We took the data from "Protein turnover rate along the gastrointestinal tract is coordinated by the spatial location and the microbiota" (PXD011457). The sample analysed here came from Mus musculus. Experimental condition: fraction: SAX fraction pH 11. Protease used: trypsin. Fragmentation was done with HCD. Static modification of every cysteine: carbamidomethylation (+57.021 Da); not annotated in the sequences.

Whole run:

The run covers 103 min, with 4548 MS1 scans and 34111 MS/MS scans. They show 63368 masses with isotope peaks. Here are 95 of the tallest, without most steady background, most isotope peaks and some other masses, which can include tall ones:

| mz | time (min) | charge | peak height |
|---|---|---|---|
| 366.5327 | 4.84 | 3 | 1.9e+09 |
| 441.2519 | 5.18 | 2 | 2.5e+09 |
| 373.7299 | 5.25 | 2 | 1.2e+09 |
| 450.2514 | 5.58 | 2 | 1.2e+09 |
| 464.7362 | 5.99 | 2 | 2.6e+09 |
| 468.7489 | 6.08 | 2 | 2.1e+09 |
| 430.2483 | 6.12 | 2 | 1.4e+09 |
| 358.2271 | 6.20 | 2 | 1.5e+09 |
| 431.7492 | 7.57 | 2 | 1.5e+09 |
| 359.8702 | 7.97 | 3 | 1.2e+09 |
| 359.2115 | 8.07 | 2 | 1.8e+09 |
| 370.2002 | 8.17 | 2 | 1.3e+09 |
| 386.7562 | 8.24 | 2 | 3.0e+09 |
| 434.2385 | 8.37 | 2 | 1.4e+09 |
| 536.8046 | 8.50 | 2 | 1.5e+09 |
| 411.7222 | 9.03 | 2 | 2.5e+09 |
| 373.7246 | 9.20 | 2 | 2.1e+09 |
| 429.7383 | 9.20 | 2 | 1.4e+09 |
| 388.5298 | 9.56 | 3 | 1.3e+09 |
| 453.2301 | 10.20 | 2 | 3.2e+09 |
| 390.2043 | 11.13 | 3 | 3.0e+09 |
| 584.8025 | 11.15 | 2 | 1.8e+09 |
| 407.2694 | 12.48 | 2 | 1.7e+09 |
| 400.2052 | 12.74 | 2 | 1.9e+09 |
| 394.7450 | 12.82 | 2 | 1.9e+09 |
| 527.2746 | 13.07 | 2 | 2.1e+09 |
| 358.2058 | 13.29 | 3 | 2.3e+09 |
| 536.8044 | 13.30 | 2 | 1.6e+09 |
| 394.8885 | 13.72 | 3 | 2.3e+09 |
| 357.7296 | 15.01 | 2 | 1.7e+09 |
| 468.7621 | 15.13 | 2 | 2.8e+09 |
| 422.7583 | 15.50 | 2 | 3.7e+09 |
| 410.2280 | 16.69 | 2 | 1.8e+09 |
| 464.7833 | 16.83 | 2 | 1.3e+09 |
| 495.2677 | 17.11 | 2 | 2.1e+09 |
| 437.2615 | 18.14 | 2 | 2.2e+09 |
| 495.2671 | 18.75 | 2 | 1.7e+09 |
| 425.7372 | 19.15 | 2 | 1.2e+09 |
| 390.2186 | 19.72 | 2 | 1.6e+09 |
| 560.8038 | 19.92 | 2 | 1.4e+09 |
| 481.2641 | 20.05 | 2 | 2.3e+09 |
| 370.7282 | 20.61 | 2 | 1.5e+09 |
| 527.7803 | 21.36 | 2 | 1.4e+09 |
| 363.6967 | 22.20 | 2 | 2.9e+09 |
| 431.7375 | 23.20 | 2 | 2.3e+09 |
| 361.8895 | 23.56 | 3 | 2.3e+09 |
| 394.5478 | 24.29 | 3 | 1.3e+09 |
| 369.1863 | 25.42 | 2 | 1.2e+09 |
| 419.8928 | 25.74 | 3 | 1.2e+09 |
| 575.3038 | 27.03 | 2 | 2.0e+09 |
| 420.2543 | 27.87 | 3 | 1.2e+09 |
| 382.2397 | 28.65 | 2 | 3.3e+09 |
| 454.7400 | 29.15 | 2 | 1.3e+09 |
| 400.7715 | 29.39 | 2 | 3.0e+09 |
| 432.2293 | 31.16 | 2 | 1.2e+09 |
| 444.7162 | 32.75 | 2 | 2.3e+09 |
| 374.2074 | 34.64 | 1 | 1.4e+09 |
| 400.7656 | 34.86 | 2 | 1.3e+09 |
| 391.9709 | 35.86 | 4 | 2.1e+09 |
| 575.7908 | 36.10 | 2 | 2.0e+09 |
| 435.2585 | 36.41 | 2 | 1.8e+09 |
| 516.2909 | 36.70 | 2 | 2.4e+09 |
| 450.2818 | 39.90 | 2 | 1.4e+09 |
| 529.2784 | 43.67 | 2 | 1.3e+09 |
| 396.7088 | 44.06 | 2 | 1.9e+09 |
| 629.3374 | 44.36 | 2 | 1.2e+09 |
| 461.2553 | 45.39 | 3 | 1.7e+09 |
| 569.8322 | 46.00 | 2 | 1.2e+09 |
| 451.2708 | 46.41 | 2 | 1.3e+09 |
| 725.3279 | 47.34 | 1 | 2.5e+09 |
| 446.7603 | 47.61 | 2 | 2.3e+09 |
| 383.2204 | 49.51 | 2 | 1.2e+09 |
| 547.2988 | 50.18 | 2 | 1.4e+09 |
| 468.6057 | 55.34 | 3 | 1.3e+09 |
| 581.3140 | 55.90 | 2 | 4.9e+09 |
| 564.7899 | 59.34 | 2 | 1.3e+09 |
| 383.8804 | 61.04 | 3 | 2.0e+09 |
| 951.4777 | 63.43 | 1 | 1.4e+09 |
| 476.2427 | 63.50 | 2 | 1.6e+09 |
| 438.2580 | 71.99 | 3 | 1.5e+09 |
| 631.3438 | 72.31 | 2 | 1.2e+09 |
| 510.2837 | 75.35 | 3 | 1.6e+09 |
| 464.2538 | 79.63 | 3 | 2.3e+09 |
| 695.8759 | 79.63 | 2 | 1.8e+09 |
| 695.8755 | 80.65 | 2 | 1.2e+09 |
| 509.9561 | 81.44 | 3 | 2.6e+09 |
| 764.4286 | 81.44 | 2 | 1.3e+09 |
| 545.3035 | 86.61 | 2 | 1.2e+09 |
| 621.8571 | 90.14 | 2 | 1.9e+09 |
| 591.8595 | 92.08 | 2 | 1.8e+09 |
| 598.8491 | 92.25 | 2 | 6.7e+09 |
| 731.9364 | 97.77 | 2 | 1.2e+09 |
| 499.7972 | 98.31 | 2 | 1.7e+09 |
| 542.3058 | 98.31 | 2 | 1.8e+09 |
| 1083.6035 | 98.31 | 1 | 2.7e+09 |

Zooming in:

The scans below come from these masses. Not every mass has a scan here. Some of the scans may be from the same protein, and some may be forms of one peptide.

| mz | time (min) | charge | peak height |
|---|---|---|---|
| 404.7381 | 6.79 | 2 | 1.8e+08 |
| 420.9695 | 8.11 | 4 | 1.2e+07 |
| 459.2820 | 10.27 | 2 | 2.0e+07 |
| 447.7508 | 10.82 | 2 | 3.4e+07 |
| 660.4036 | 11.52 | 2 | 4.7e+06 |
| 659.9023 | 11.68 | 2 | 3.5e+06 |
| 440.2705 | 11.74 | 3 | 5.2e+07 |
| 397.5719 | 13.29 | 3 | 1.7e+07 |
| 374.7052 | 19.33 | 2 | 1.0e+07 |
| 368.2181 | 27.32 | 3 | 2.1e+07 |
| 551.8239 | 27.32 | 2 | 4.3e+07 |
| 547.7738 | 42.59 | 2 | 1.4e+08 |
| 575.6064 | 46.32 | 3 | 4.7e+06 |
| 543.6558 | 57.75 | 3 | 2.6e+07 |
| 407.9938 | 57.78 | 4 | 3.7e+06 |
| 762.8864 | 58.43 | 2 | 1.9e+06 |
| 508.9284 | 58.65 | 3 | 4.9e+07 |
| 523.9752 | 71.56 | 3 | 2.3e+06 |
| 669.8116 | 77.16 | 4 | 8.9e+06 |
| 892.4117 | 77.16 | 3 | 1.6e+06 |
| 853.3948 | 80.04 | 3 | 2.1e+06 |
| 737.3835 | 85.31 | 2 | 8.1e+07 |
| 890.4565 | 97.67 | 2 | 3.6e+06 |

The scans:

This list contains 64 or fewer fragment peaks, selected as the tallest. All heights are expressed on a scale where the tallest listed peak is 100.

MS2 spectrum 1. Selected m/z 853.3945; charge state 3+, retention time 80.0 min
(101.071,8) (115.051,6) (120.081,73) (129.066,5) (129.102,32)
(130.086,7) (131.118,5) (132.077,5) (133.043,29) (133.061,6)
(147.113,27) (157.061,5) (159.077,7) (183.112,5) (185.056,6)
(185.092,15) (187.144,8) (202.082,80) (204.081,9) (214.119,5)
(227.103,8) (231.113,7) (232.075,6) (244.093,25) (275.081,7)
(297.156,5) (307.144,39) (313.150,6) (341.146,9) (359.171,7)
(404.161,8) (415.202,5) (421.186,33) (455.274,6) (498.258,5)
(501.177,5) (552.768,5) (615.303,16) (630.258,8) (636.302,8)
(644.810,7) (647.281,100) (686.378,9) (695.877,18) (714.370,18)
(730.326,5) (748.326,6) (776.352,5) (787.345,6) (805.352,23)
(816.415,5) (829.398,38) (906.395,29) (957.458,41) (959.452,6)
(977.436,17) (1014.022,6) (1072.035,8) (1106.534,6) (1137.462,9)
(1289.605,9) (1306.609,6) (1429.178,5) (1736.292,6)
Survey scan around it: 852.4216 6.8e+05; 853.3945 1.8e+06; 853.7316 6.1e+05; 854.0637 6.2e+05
Candidate peptides: {"IRNACVDQFTTLCATGTPENCK at M+2": "99%"}
From: Xanthine dehydrogenase/oxidase (Xdh, Q00519)
Ion assignments:
101.07: immonium Q
120.08: immonium F
129.10: y1-18
130.09: y1-17
133.04: immonium C(cam)
147.11: y1
159.08: internal TG
204.08: internal AC-28
227.10: internal PE
232.08: internal AC
244.09: internal DQ
275.08: internal NC
307.14: y2
341.15: internal PEN
404.16: y3-17
415.20: b7(2+)
421.19: y3
455.27: b4
501.18: internal PENC
552.77: b9(2+)
615.30: b5
630.26: y5-17
644.81: b11-18(2+)
647.28: y5
686.38: a6
714.37: b6
730.33: y6-18
748.33: y6
787.35: y7-18
805.35: y7
829.40: b7
906.40: y8
957.46: b8
977.44: y9
1137.46: y10
1289.61: b11-17
1306.61: b11

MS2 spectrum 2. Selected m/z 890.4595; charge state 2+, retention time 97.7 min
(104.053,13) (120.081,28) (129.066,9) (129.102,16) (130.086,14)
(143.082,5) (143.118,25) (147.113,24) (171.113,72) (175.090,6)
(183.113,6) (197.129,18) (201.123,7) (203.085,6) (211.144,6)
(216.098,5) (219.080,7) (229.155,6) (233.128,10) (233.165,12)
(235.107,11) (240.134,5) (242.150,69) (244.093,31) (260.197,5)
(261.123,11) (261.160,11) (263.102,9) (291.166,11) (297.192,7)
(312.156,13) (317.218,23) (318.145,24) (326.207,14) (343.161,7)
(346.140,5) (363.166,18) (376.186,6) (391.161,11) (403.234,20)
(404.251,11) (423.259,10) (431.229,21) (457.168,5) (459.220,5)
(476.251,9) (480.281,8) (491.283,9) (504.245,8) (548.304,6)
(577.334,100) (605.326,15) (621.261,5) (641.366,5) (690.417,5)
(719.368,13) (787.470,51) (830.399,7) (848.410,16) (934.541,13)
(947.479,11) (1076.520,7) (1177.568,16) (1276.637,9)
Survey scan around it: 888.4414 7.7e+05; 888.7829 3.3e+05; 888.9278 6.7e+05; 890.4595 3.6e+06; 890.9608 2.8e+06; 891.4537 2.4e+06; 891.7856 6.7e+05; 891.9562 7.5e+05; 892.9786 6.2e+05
Candidate peptides: {"VAAMSGTNNFPLPYGIK": "99%"}
From: Type 2 lactosamine alpha-2,3-sialyltransferase (St3gal6, Q8VIB3)
Ion assignments:
104.05: immonium M
120.08: immonium F
129.10: y1-18
130.09: y1-17
143.08: internal AA
143.12: a2
147.11: y1
171.11: b2
175.09: internal AM-28
203.09: internal AM
211.14: internal PL
216.10: internal TN
219.08: internal MS
233.13: internal PY-28
242.15: b3
260.20: y2
261.12: internal PY
317.22: y3
318.15: internal PYG
431.23: internal LPYG
480.28: y4
577.33: y5
641.37: internal PLPYGI
690.42: y6
787.47: y7
934.54: y8

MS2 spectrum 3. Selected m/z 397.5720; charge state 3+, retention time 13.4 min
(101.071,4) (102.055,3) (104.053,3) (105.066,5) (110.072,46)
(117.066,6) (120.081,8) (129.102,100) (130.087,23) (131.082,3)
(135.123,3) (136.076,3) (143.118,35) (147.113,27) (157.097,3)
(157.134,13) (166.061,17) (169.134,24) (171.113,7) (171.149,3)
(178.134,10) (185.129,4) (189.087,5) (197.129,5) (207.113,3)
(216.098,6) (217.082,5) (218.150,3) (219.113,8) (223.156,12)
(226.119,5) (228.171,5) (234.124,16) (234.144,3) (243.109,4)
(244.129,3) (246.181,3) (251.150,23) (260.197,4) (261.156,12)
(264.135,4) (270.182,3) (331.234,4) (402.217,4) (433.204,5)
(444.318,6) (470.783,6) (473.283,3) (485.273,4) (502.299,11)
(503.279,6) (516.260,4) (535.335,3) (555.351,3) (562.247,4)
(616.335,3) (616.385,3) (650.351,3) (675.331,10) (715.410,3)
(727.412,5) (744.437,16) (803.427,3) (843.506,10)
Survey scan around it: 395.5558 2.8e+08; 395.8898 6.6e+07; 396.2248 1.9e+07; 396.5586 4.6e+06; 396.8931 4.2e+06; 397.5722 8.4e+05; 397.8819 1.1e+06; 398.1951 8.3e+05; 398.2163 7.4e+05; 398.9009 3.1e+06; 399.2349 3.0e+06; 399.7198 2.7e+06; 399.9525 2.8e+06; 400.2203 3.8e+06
Candidate peptides: {"LHPVQERIAK": "98%"}
From: Xanthine dehydrogenase/oxidase (Xdh, Q00519) (or a close relative)
Ion assignments:
101.07: immonium Q
102.06: immonium E
110.07: immonium H
129.10: y1-18
130.09: y1-17
147.11: y1
218.15: y2
223.16: a2
251.15: b2
331.23: y3
470.78: y8(2+)
727.41: y6-17
744.44: y6
843.51: y7

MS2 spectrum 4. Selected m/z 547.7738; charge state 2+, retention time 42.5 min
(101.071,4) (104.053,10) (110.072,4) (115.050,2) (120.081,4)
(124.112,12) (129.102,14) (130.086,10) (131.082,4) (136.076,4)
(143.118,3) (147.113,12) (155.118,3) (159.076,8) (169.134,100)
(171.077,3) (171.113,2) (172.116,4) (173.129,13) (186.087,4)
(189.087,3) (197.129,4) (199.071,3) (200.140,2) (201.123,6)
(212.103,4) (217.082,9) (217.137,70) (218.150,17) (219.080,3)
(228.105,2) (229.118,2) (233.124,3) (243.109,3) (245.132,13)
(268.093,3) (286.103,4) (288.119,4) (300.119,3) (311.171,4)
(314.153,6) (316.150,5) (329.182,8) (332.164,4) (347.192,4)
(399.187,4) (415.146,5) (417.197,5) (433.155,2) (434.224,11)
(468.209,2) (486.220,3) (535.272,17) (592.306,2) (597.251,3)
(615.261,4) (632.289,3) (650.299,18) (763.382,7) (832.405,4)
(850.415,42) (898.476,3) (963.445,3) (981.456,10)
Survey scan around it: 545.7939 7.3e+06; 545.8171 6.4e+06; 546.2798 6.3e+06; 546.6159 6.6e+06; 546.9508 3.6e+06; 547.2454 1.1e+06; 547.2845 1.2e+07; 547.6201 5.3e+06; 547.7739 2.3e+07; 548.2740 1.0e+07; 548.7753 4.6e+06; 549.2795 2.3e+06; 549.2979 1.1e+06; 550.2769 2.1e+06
Candidate peptides: {"IMSIDTSEAK": "99%"}
From: Xanthine dehydrogenase/oxidase (Xdh, Q00519)
Ion assignments:
104.05: immonium M
129.10: y1-18
130.09: y1-17
147.11: y1
171.08: internal TS-18
189.09: internal TS
199.07: internal DT-18
200.14: y2-18
201.12: y2-17
217.08: internal DT
217.14: a2
218.15: y2
219.08: internal MS
229.12: internal ID
245.13: b2
288.12: internal SEA
314.15: b3-18
316.15: internal SID
329.18: y3-18
332.16: b3
347.19: y3
417.20: y4-17
433.16: internal DTSE
434.22: y4
535.27: y5
632.29: y6-18
650.30: y6
763.38: y7
832.41: y8-18
850.42: y8
963.45: y9-18
981.46: y9

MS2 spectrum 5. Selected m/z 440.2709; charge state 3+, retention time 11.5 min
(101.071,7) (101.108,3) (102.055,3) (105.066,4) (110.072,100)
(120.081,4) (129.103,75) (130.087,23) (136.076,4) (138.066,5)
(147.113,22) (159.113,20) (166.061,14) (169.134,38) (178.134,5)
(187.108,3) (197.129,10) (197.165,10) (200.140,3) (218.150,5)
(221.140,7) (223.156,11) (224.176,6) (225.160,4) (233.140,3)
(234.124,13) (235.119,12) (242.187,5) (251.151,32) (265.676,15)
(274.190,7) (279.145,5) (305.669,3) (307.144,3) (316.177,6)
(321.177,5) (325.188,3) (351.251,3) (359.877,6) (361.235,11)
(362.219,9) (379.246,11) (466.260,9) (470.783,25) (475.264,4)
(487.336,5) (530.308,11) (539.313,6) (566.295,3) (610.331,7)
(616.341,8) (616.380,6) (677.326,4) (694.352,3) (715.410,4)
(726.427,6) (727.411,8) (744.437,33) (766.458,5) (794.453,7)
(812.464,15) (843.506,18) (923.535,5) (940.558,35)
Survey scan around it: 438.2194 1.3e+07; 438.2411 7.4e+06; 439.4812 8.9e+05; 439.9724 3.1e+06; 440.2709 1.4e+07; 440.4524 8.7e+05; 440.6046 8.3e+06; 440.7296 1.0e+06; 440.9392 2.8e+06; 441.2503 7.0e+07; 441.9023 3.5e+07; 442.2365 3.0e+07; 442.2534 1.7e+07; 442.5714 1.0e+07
Compared with scan 3, this peptide measures about 128.10 Da heavier. Recurring here: that scan's y1, y2, y6, y7 and y8(2+). Moved by the same mass: that scan's b2 to 379.25 (b3 here).
Candidate peptides: {"KLHPVQERIAK": "99%"}
From: Xanthine dehydrogenase/oxidase (Xdh, Q00519)
Ion assignments:
101.07: immonium Q
101.11: a1
102.06: immonium E
110.07: immonium H
129.10: y1-18
130.09: y1-17
147.11: y1
169.13: internal PV-28
197.13: internal PV
200.14: y2-18
218.15: y2
223.16: internal LH-28
224.18: b2-18
225.16: b2-17
235.12: internal HP
242.19: b2
251.15: internal LH
325.19: internal PVQ
351.25: a3
359.88: y9(3+)
361.24: b3-18
362.22: b3-17
379.25: b3
470.78: y8(2+)
487.34: y4
530.31: y9-18(2+)
539.31: y9(2+)
610.33: internal PVQER
616.38: y5
726.43: y6-18
727.41: y6-17
744.44: y6
843.51: y7
923.54: y8-17
940.56: y8

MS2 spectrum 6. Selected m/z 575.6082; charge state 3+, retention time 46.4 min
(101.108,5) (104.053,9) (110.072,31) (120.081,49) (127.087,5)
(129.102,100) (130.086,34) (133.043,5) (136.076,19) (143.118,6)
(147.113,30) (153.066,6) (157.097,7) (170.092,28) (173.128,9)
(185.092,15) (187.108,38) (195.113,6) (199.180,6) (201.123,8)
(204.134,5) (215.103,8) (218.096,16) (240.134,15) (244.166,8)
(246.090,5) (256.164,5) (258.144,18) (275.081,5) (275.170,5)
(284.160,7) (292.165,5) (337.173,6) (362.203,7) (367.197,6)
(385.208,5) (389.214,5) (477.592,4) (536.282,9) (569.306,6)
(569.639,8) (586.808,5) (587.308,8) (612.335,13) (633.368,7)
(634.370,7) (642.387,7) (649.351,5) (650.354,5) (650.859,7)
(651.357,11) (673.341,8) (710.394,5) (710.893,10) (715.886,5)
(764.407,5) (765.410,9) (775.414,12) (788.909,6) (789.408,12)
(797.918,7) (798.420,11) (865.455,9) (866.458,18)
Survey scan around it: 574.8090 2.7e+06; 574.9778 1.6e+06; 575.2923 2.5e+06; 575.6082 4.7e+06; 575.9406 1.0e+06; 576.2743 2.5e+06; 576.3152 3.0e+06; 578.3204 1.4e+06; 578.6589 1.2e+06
Candidate peptides: {"NMYKEGDLTHFNQK": "90%"}
From: Xanthine dehydrogenase/oxidase (Xdh, Q00519)
Ion assignments:
101.11: immonium K
104.05: immonium M
110.07: immonium H
120.08: immonium F
129.10: y1-18
130.09: y1-17
136.08: immonium Y
147.11: y1
195.11: y3(2+)
218.10: a2
246.09: b2
258.14: y2-17
275.17: y2
337.17: y5(2+)
389.21: y3
536.28: y4
673.34: y5

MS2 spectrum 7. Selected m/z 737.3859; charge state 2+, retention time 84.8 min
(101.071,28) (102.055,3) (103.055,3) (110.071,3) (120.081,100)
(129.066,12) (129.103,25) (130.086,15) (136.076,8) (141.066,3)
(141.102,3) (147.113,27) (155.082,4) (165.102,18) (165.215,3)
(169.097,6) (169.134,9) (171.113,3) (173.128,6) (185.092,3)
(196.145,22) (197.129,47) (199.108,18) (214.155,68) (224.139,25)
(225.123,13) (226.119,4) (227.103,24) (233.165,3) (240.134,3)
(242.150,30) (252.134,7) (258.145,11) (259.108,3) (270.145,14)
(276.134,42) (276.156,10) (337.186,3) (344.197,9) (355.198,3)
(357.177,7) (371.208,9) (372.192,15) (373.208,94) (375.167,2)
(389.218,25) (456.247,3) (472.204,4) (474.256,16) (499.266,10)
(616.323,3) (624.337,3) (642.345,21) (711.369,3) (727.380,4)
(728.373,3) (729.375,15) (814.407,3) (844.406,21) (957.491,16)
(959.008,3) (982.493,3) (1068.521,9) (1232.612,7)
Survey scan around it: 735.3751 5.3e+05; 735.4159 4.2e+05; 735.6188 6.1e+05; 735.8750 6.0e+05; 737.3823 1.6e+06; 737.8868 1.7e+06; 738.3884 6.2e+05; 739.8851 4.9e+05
Candidate peptides: {"QLFQLDSPATPEK": "99%"}
From: Xanthine dehydrogenase/oxidase (Xdh, Q00519)
Ion assignments:
101.07: a1
102.06: immonium E
120.08: immonium F
129.10: y1-18
130.09: y1-17
141.10: internal PA-28
147.11: y1
169.10: internal PA
171.11: internal TP-28
185.09: internal SP
199.11: internal TP
214.16: a2
224.14: b2-18
225.12: b2-17
227.10: internal PE
242.15: b2
252.13: internal PAT-18
258.15: y2-18
270.15: internal PAT
276.13: internal FQ
276.16: y2
355.20: y3-18
357.18: internal QLD
371.21: b3-18
372.19: b3-17
373.21: y3
389.22: b3
456.25: y4-18
474.26: y4
499.27: b4-18
624.34: y6-18
642.35: y6
711.37: y7-18
727.38: b6-18
728.37: precursor-18(2+)
729.38: y7
814.41: b7-18
844.41: y8
957.49: y9
982.49: b9-18
1068.52: y10-17
1232.61: y11

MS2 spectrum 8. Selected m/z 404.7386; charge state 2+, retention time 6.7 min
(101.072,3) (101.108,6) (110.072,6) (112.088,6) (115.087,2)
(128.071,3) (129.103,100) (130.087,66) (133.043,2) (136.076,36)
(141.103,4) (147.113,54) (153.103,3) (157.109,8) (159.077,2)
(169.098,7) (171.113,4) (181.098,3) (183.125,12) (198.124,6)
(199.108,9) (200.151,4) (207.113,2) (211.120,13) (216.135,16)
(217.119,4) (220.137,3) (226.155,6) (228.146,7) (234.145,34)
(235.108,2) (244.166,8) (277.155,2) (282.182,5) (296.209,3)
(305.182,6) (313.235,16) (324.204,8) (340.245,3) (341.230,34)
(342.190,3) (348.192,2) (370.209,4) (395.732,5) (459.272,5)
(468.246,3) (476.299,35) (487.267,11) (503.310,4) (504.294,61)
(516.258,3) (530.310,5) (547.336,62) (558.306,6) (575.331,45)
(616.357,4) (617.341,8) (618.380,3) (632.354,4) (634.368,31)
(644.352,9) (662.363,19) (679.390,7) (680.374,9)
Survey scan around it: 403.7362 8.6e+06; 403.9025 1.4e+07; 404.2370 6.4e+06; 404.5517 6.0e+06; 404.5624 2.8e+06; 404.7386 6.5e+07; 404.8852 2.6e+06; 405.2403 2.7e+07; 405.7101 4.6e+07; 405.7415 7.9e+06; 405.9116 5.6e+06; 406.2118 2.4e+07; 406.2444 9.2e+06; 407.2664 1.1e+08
Candidate peptides: {"RAIYASK": "99%"}
From: Xanthine dehydrogenase/oxidase (Xdh, Q00519)
Ion assignments:
101.11: immonium K
112.09: immonium R-17
129.10: y1-18
130.09: y1-17
136.08: immonium Y
147.11: y1
159.08: internal AS
200.15: a2
207.11: internal YA-28
211.12: b2-17
216.14: y2-18
217.12: y2-17
228.15: b2
234.15: y2
235.11: internal YA
277.16: internal IY
305.18: y3
313.24: a3
324.20: b3-17
341.23: b3
348.19: internal AIY
395.73: precursor-18(2+)
468.25: y4
476.30: a4
487.27: b4-17
504.29: b4
547.34: a5
558.31: b5-17
575.33: b5
634.37: a6
644.35: b6-18
662.36: b6

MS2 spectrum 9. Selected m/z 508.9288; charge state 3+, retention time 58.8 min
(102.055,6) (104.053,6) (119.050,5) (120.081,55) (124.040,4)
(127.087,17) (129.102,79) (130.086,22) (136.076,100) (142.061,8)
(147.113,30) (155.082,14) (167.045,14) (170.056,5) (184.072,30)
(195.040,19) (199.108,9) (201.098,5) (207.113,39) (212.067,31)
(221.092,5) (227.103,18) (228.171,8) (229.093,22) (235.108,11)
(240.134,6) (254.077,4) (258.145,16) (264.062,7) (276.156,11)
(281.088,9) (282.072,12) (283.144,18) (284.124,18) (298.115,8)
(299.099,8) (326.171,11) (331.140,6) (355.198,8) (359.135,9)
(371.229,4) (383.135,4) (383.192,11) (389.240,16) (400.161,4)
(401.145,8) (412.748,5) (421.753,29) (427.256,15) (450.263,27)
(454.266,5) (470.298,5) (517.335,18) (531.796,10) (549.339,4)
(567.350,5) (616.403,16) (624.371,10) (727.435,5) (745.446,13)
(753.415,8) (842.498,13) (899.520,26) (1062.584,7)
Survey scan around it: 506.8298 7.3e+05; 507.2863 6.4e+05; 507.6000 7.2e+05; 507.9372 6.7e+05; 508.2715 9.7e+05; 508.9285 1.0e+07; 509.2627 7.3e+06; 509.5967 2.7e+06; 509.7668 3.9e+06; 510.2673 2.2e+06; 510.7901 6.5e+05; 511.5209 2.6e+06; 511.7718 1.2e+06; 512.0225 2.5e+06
Candidate peptides: {"NNSFYGPEVKIEK": "99%"}
From: Xanthine dehydrogenase/oxidase (Xdh, Q00519)
Ion assignments:
102.06: immonium E
120.08: immonium F
127.09: internal GP-28
129.10: y1-18
130.09: y1-17
136.08: immonium Y
147.11: y1
155.08: internal GP
199.11: internal PE-28
201.10: a2
207.11: internal SF-28
212.07: b2-17
221.09: internal YG
227.10: internal PE
228.17: internal VK
229.09: b2
235.11: internal SF
258.15: y2-18
276.16: y2
284.12: internal GPE
298.12: b3-18
299.10: b3-17
326.17: internal PEV
371.23: y3-18
383.19: internal GPEV
389.24: y3
412.75: y7-18(2+)
421.75: y7(2+)
450.26: y8(2+)
454.27: internal PEVK
470.30: internal EVKI
517.34: y4
531.80: y9(2+)
567.35: internal PEVKI
616.40: y5
727.44: y6-18
745.45: y6
842.50: y7
899.52: y8
1062.58: y9

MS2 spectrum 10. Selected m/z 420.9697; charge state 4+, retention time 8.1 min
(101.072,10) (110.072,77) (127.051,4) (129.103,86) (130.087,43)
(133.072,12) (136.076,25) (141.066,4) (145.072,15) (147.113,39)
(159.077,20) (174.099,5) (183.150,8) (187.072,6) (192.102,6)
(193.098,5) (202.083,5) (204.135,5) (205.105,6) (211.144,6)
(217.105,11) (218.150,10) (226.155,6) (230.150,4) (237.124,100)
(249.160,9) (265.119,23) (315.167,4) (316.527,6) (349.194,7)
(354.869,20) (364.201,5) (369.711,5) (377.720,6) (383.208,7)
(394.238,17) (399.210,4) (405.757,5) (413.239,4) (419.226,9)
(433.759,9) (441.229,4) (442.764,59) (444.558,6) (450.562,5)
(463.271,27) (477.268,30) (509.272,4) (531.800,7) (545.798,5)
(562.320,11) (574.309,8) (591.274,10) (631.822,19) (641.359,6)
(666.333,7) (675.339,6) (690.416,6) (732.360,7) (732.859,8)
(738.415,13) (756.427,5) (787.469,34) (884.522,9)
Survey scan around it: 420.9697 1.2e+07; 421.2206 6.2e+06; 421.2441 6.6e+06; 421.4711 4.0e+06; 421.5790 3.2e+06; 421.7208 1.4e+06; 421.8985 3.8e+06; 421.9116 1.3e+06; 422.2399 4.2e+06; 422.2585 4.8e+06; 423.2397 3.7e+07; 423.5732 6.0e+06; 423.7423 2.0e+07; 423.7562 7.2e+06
Candidate peptides: {"DAIRAARAQHGDSNAK": "99%"}
From: Xanthine dehydrogenase/oxidase (Xdh, Q00519)
Ion assignments:
101.07: immonium Q
110.07: immonium H
129.10: y1-18
130.09: y1-17
147.11: y1
159.08: a2
187.07: b2
218.15: y2
315.17: y3-17
364.20: b10(3+)
377.72: b7(2+)
383.21: b11(3+)
413.24: b8(2+)
419.23: y4
450.56: b13(3+)
477.27: b9(2+)
545.80: b10(2+)
574.31: b11(2+)
591.27: y6
631.82: b12(2+)
666.33: b13-18(2+)
675.34: b13(2+)
732.36: b14(2+)
732.86: b14(2+) iso1
Probably mixed in: TYIPPKGETKK, charge 3, m/z 421.24; its peaks: b2 265.12, y5 562.32, y6 690.42, y7 787.47, y8 884.52

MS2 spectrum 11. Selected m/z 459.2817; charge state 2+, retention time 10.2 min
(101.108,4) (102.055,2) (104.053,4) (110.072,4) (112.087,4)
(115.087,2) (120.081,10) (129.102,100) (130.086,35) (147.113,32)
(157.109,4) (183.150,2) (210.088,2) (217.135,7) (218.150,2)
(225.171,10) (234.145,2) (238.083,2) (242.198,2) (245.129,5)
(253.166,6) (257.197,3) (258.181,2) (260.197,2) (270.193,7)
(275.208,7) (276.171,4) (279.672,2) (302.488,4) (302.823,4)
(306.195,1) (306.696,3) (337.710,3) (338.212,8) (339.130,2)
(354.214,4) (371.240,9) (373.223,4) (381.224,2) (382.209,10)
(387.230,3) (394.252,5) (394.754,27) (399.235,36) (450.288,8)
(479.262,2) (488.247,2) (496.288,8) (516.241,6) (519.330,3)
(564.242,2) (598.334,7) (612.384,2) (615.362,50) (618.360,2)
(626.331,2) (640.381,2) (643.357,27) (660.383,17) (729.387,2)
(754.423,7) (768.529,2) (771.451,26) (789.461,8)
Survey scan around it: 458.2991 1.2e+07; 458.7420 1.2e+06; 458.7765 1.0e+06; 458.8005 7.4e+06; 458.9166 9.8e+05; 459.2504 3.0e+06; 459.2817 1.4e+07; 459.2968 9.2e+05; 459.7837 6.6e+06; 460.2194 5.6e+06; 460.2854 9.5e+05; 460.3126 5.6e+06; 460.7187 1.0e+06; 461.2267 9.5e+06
Candidate peptides: {"RLEPFKK": "99%"}
From: Xanthine dehydrogenase/oxidase (Xdh, Q00519)
Ion assignments:
101.11: immonium K
102.06: immonium E
112.09: immonium R-17
120.08: immonium F
129.10: y1-18
130.09: y1-17
147.11: y1
217.14: internal PF-28
242.20: a2
245.13: internal PF
253.17: b2-17
257.20: y2-18
258.18: y2-17
270.19: b2
275.21: y2
276.17: internal FK
371.24: a3
373.22: internal PFK
382.21: b3-17
399.24: b3
479.26: b4-17
496.29: b4
519.33: y4
615.36: a5
626.33: b5-17
643.36: b5
754.42: b6-17
771.45: b6

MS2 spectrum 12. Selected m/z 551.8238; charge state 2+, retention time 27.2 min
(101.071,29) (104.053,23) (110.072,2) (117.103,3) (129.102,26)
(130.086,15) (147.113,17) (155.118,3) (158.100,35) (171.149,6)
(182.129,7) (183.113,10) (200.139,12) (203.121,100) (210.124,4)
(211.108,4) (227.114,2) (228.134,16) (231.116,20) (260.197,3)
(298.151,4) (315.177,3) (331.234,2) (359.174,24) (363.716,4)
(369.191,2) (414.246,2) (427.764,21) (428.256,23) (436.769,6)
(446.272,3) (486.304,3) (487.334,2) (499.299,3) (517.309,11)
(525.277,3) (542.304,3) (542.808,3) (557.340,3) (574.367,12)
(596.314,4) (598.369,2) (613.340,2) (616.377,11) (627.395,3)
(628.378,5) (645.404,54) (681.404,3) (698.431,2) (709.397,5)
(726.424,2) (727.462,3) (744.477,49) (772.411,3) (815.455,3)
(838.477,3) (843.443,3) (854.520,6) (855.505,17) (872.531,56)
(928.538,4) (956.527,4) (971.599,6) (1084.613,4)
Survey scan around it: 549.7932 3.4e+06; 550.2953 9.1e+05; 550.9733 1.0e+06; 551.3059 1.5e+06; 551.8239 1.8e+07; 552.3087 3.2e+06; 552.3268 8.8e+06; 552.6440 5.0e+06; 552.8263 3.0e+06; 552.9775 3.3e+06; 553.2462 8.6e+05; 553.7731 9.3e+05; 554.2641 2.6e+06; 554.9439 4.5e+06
Candidate peptides: {"MVQVASRALK": "99%"}
From: Xanthine dehydrogenase/oxidase (Xdh, Q00519)
Ion assignments:
101.07: immonium Q
104.05: immonium M
129.10: y1-18
130.09: y1-17
147.11: y1
200.14: internal VQ-28
203.12: a2
228.13: internal VQ
231.12: b2
260.20: y2
315.18: internal ASR
331.23: y3
359.17: b3
414.25: internal VASR
427.76: y8-18(2+)
428.26: y8-17(2+)
436.77: y8(2+)
486.30: y9(2+)
487.33: y4
557.34: y5-17
574.37: y5
627.40: y6-18
628.38: y6-17
645.40: y6
744.48: y7
772.41: b7
815.46: a8
843.44: b8
854.52: y8-18
855.51: y8-17
872.53: y8
928.54: a9
956.53: b9
971.60: y9

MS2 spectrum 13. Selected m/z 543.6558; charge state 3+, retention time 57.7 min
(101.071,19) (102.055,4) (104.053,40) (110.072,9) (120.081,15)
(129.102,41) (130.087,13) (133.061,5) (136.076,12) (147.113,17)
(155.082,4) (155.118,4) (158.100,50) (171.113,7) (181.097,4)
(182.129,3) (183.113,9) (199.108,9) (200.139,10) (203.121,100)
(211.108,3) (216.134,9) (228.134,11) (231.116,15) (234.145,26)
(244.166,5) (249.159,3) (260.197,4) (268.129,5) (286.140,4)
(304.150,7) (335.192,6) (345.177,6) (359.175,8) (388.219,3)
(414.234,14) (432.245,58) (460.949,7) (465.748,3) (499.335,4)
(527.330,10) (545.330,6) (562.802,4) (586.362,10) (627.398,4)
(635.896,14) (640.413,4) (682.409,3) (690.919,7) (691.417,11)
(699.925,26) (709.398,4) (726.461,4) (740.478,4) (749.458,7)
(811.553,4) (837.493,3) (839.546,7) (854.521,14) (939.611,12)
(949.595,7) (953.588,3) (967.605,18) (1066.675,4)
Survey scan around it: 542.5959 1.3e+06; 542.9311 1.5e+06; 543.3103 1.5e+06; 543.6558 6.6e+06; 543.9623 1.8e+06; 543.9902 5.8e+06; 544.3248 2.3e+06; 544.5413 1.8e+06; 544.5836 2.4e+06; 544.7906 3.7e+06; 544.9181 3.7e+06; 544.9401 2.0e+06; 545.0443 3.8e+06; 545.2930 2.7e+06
Relative to scan 12, this peptide measures about 526.31 Da heavier. The peaks in common include scan 12's b2, b3 and y1. Shifted by that mass, divided by the ion's charge: that scan's y8(2+) to 699.93 (y13(2+) here), y9(2+) to 749.46 (y14(2+) here).
Candidate peptides: {"MVQVASRALKIPTSK": "99%"}
From: Xanthine dehydrogenase/oxidase (Xdh, Q00519)
Ion assignments:
101.07: immonium Q
104.05: immonium M
129.10: y1-18
130.09: y1-17
147.11: y1
171.11: internal VA
181.10: internal PT-18
199.11: internal PT
200.14: internal VQ-28
203.12: a2
216.13: y2-18
228.13: internal VQ
231.12: b2
234.15: y2
268.13: internal PTS-18
286.14: internal PTS
335.19: y3
359.18: b3
414.23: y4-18
432.25: y4
545.33: y5
586.36: y11(2+)
635.90: y12(2+)
690.92: y13-18(2+)
691.42: y13-17(2+)
699.93: y13(2+)
749.46: y14(2+)

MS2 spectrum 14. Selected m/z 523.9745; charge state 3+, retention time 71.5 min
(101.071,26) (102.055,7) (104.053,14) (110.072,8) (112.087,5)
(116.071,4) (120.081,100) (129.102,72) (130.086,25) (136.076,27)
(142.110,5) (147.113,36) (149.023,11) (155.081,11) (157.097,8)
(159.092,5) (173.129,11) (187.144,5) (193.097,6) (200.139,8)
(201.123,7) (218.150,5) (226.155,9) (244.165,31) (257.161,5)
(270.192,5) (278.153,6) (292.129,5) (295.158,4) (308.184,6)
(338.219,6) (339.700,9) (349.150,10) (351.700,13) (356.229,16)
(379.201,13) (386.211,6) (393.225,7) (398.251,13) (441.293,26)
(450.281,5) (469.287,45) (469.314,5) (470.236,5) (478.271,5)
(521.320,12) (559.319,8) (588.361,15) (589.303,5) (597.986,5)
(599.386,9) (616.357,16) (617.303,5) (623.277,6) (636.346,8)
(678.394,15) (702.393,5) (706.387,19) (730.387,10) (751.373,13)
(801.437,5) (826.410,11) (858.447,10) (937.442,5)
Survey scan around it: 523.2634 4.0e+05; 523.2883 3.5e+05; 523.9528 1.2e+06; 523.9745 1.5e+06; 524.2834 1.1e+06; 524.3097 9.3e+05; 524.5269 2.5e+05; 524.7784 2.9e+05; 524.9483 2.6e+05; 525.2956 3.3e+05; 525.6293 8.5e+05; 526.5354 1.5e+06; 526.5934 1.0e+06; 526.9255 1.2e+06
Candidate peptides: {"SPERFLQLGAKVPK": "99%"}
From: Mitochondrial inner membrane m-AAA protease component paraplegin (Spg7, Q3ULF4)
Ion assignments:
101.07: immonium Q
102.06: immonium E
112.09: immonium R-17
120.08: immonium F
129.10: y1-18
130.09: y1-17
147.11: y1
157.10: a2
226.16: y2-18
244.17: y2
257.16: internal GAK
356.23: internal GAKV
470.24: b4
599.39: y6
617.30: b5
702.39: a6
730.39: b6
858.45: b7
Probably mixed in: RLQAFQGYQVTMK, charge 3, m/z 523.95; its peaks: b2 270.19, y2 278.15, y3 379.20, b3 398.25, b4 469.29, y4 478.27, b5 616.36, b7 801.44, y7 826.41

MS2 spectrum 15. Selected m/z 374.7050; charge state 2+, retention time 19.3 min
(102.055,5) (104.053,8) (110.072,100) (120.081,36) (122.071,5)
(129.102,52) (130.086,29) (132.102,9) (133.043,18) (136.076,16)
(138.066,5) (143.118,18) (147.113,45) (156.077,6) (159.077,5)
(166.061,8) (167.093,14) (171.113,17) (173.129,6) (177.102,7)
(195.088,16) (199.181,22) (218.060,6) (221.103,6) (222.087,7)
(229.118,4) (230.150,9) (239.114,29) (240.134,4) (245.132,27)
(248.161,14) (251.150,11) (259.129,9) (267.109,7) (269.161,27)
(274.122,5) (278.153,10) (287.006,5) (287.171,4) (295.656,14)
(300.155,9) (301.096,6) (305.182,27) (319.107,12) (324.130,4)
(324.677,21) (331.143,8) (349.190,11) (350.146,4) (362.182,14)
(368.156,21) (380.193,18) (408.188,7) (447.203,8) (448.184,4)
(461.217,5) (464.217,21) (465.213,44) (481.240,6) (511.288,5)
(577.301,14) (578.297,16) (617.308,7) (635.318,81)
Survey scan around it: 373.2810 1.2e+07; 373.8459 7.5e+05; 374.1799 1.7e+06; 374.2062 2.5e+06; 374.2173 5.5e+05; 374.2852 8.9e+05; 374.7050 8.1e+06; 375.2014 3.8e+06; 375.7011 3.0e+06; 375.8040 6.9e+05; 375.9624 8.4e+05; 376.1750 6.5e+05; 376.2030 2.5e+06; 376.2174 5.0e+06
Candidate peptides: {"LGLCGTK": "99%"}
From: Xanthine dehydrogenase/oxidase (Xdh, Q00519)
Ion assignments:
129.10: y1-18
130.09: y1-17
133.04: immonium C(cam)
143.12: a2
147.11: y1
171.11: b2
230.15: y2-18
248.16: y2
287.17: y3-18
301.10: internal CGT-18
305.18: y3
319.11: internal CGT
331.14: internal GLC
447.20: y4-18
448.18: y4-17
465.21: y4
578.30: y5
617.31: y6-18
635.32: y6

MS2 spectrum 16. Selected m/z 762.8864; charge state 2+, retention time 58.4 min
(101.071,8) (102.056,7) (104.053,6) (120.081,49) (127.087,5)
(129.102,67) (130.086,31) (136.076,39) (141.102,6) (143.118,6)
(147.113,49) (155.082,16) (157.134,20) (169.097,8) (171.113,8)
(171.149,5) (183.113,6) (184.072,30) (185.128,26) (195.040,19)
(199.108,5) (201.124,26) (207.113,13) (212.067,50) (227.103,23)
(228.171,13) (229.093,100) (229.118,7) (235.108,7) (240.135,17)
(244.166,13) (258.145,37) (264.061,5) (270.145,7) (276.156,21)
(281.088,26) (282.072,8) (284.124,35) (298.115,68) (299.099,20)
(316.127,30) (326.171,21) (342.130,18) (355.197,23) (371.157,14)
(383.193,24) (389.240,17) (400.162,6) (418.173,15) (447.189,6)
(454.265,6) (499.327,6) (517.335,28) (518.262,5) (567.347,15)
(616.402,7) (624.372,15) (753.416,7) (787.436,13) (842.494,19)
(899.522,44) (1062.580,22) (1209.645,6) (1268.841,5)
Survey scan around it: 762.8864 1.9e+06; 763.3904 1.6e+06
Same neutral mass as scan 9, at another charge and at about the same time. Shared peaks include scan 9's y1, y2, y3, y4, y5, y7, y8 and y9.
Candidate peptides: {"NNSFYGPEVKIEK": "99%"}
From: Xanthine dehydrogenase/oxidase (Xdh, Q00519)
Ion assignments:
102.06: immonium E
120.08: immonium F
127.09: internal GP-28
129.10: y1-18
130.09: y1-17
136.08: immonium Y
147.11: y1
155.08: internal GP
199.11: internal PE-28
201.12: internal EV-28
207.11: internal SF-28
212.07: b2-17
227.10: internal PE
228.17: internal VK
229.09: b2
229.12: internal EV
235.11: internal SF
258.15: y2-18
276.16: y2
284.12: internal GPE
298.12: b3-18
299.10: b3-17
316.13: b3
326.17: internal PEV
383.19: internal GPEV
389.24: y3
447.19: internal YGPE
454.27: internal PEVK
499.33: y4-18
517.34: y4
567.35: internal PEVKI
616.40: y5
842.49: y7
899.52: y8
1062.58: y9
1209.65: y10

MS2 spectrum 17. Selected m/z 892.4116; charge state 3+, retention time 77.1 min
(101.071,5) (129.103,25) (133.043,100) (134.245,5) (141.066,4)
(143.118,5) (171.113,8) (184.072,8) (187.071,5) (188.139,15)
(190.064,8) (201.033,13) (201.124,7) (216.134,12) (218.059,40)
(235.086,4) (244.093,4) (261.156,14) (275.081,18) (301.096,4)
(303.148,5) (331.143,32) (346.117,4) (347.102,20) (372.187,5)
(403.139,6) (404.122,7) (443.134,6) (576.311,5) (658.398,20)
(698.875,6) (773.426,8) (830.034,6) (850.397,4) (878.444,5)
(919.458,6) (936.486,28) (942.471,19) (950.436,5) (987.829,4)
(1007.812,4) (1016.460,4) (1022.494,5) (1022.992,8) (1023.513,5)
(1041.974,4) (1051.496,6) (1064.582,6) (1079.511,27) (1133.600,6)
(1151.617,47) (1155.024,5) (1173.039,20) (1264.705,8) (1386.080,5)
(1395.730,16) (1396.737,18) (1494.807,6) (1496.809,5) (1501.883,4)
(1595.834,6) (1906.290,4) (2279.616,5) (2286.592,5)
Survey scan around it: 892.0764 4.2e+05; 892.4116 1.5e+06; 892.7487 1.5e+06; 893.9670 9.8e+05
Candidate peptides: {"LGCGEGGCGACTVMISKYDRLQNK at M+1": "99%"}
From: Xanthine dehydrogenase/oxidase (Xdh, Q00519)
Ion assignments:
101.07: immonium Q
129.10: y1-18
133.04: immonium C(cam)
143.12: a2
171.11: b2
244.09: internal GEG
261.16: y2
275.08: internal GCG
303.15: a3
331.14: b3
346.12: internal GCGA
347.10: internal CGE
372.19: y3-17
404.12: internal GCGE
576.31: y9(2+)
658.40: y5
773.43: y6
878.44: y14(2+)
919.46: y7-17
936.49: y7
942.47: y16(2+)
1022.49: y17(2+)
1022.99: y17(2+) iso1
1064.58: y8
1079.51: y19(2+)
1133.60: y9-18
1151.62: y9
1264.71: y10
1395.73: y11
1396.74: y11 iso1
1494.81: y12

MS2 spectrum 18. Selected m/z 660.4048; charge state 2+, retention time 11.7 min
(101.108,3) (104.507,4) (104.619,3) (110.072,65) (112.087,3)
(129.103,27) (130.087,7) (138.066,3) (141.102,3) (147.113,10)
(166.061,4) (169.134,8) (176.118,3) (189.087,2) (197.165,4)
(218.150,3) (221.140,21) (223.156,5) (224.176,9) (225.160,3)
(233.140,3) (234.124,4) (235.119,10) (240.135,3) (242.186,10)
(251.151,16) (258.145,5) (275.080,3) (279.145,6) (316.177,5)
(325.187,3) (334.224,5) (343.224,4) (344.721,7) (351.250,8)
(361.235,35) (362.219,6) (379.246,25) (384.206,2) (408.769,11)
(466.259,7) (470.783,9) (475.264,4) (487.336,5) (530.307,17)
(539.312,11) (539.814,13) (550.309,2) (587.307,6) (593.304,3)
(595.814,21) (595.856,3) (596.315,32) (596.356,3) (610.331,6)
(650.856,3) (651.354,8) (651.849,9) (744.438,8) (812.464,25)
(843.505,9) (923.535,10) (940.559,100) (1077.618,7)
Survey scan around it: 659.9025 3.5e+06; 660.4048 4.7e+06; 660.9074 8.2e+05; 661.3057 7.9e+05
Candidate peptides: {"KLHPVQERIAK at M+1": "99%"}
From: Xanthine dehydrogenase/oxidase (Xdh, Q00519)
Ion assignments:
101.11: a1
110.07: immonium H
112.09: immonium R-17
129.10: y1-18
130.09: y1-17
147.11: y1
218.15: y2
223.16: internal LH-28
224.18: b2-18
225.16: b2-17
235.12: internal HP
242.19: b2
251.15: internal LH
325.19: internal PVQ
351.25: a3
361.24: b3-18
362.22: b3-17
379.25: b3
470.78: y8(2+)
487.34: y4
530.31: y9-18(2+)
539.31: y9(2+)
539.81: y9(2+) iso1
595.86: y10(2+)
596.36: y10(2+) iso1
610.33: internal PVQER
744.44: y6
843.51: y7
923.54: y8-17
940.56: y8
1077.62: y9

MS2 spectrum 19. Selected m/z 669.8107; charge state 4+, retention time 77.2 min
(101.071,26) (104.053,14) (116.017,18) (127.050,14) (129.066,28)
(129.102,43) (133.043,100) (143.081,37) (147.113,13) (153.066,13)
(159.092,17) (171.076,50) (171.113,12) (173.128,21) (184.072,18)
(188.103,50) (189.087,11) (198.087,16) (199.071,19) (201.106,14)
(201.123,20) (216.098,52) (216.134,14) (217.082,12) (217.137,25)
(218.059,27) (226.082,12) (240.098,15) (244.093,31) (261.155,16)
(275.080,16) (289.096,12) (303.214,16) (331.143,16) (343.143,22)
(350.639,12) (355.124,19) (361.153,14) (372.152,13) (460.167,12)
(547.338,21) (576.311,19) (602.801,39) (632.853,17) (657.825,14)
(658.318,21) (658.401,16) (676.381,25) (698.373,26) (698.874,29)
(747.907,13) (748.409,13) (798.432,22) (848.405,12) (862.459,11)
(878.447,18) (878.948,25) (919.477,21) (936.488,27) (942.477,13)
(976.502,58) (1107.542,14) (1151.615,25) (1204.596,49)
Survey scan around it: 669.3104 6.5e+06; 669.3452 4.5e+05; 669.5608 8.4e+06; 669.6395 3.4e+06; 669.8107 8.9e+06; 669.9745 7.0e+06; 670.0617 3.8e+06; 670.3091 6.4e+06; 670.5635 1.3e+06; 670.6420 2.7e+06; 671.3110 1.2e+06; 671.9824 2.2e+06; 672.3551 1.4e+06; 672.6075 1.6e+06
Candidate peptides: {"LGCGEGGCGACTVMISKYDRLQNK at M+2": "99%"}
From: Xanthine dehydrogenase/oxidase (Xdh, Q00519)
Ion assignments:
101.07: immonium Q
104.05: immonium M
129.10: y1-18
133.04: immonium C(cam)
147.11: y1
171.11: b2
261.16: y2
331.14: b3
576.31: y9(2+)
632.85: y10(2+)
658.40: y5
698.37: y11(2+)
698.87: y11(2+) iso1
747.91: y12(2+)
748.41: y12(2+) iso1
798.43: y13(2+)
878.45: y14(2+)
878.95: y14(2+) iso1
936.49: y7
942.48: y16(2+)
1151.62: y9

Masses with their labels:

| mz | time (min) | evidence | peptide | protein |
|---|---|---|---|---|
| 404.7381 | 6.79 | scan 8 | RAIYASK | Xdh |
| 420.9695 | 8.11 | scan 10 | DAIRAARAQHGDSNAK | Xdh |
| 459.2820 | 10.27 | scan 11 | RLEPFKK | Xdh |
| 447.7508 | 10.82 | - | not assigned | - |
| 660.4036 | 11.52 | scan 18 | KLHPVQERIAK at M+1 | Xdh |
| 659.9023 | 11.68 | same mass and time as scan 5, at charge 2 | KLHPVQERIAK | Xdh |
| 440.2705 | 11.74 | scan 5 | KLHPVQERIAK | Xdh |
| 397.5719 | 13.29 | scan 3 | LHPVQERIAK | Xdh (or a close relative) |
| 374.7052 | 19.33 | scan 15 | LGLCGTK | Xdh |
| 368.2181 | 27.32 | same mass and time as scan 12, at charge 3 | MVQVASRALK | Xdh |
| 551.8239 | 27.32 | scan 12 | MVQVASRALK | Xdh |
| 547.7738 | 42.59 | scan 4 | IMSIDTSEAK | Xdh |
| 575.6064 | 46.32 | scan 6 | NMYKEGDLTHFNQK | Xdh |
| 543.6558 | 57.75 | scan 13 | MVQVASRALKIPTSK | Xdh |
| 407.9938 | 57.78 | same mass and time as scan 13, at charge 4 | MVQVASRALKIPTSK | Xdh |
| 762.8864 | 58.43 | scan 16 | NNSFYGPEVKIEK | Xdh |
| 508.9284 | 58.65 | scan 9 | NNSFYGPEVKIEK | Xdh |
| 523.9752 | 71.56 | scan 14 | SPERFLQLGAKVPK | Spg7 |
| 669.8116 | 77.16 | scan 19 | LGCGEGGCGACTVMISKYDRLQNK at M+2 | Xdh |
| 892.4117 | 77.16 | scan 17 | LGCGEGGCGACTVMISKYDRLQNK at M+1 | Xdh |
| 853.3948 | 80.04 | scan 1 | IRNACVDQFTTLCATGTPENCK at M+2 | Xdh |
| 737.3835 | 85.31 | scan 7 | QLFQLDSPATPEK | Xdh |
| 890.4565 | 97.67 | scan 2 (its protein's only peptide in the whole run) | VAAMSGTNNFPLPYGIK | St3gal6 (rests on one peptide) |

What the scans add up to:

- Scans 1, 3, 4, 5, 6, 7, 8, 9, 10, 11, 12, 13, 15, 16, 17, 18 and 19: 14 peptides of Xanthine dehydrogenase/oxidase (Xdh, Q00519). These scans cover residues 37-67, 99-109, 620-629, 707-719, 948-961, 1049-1063, 1103-1109, 1254-1260 and 1279-1329 of its 1335 residues. 1 of the peptides could also come from a close relative.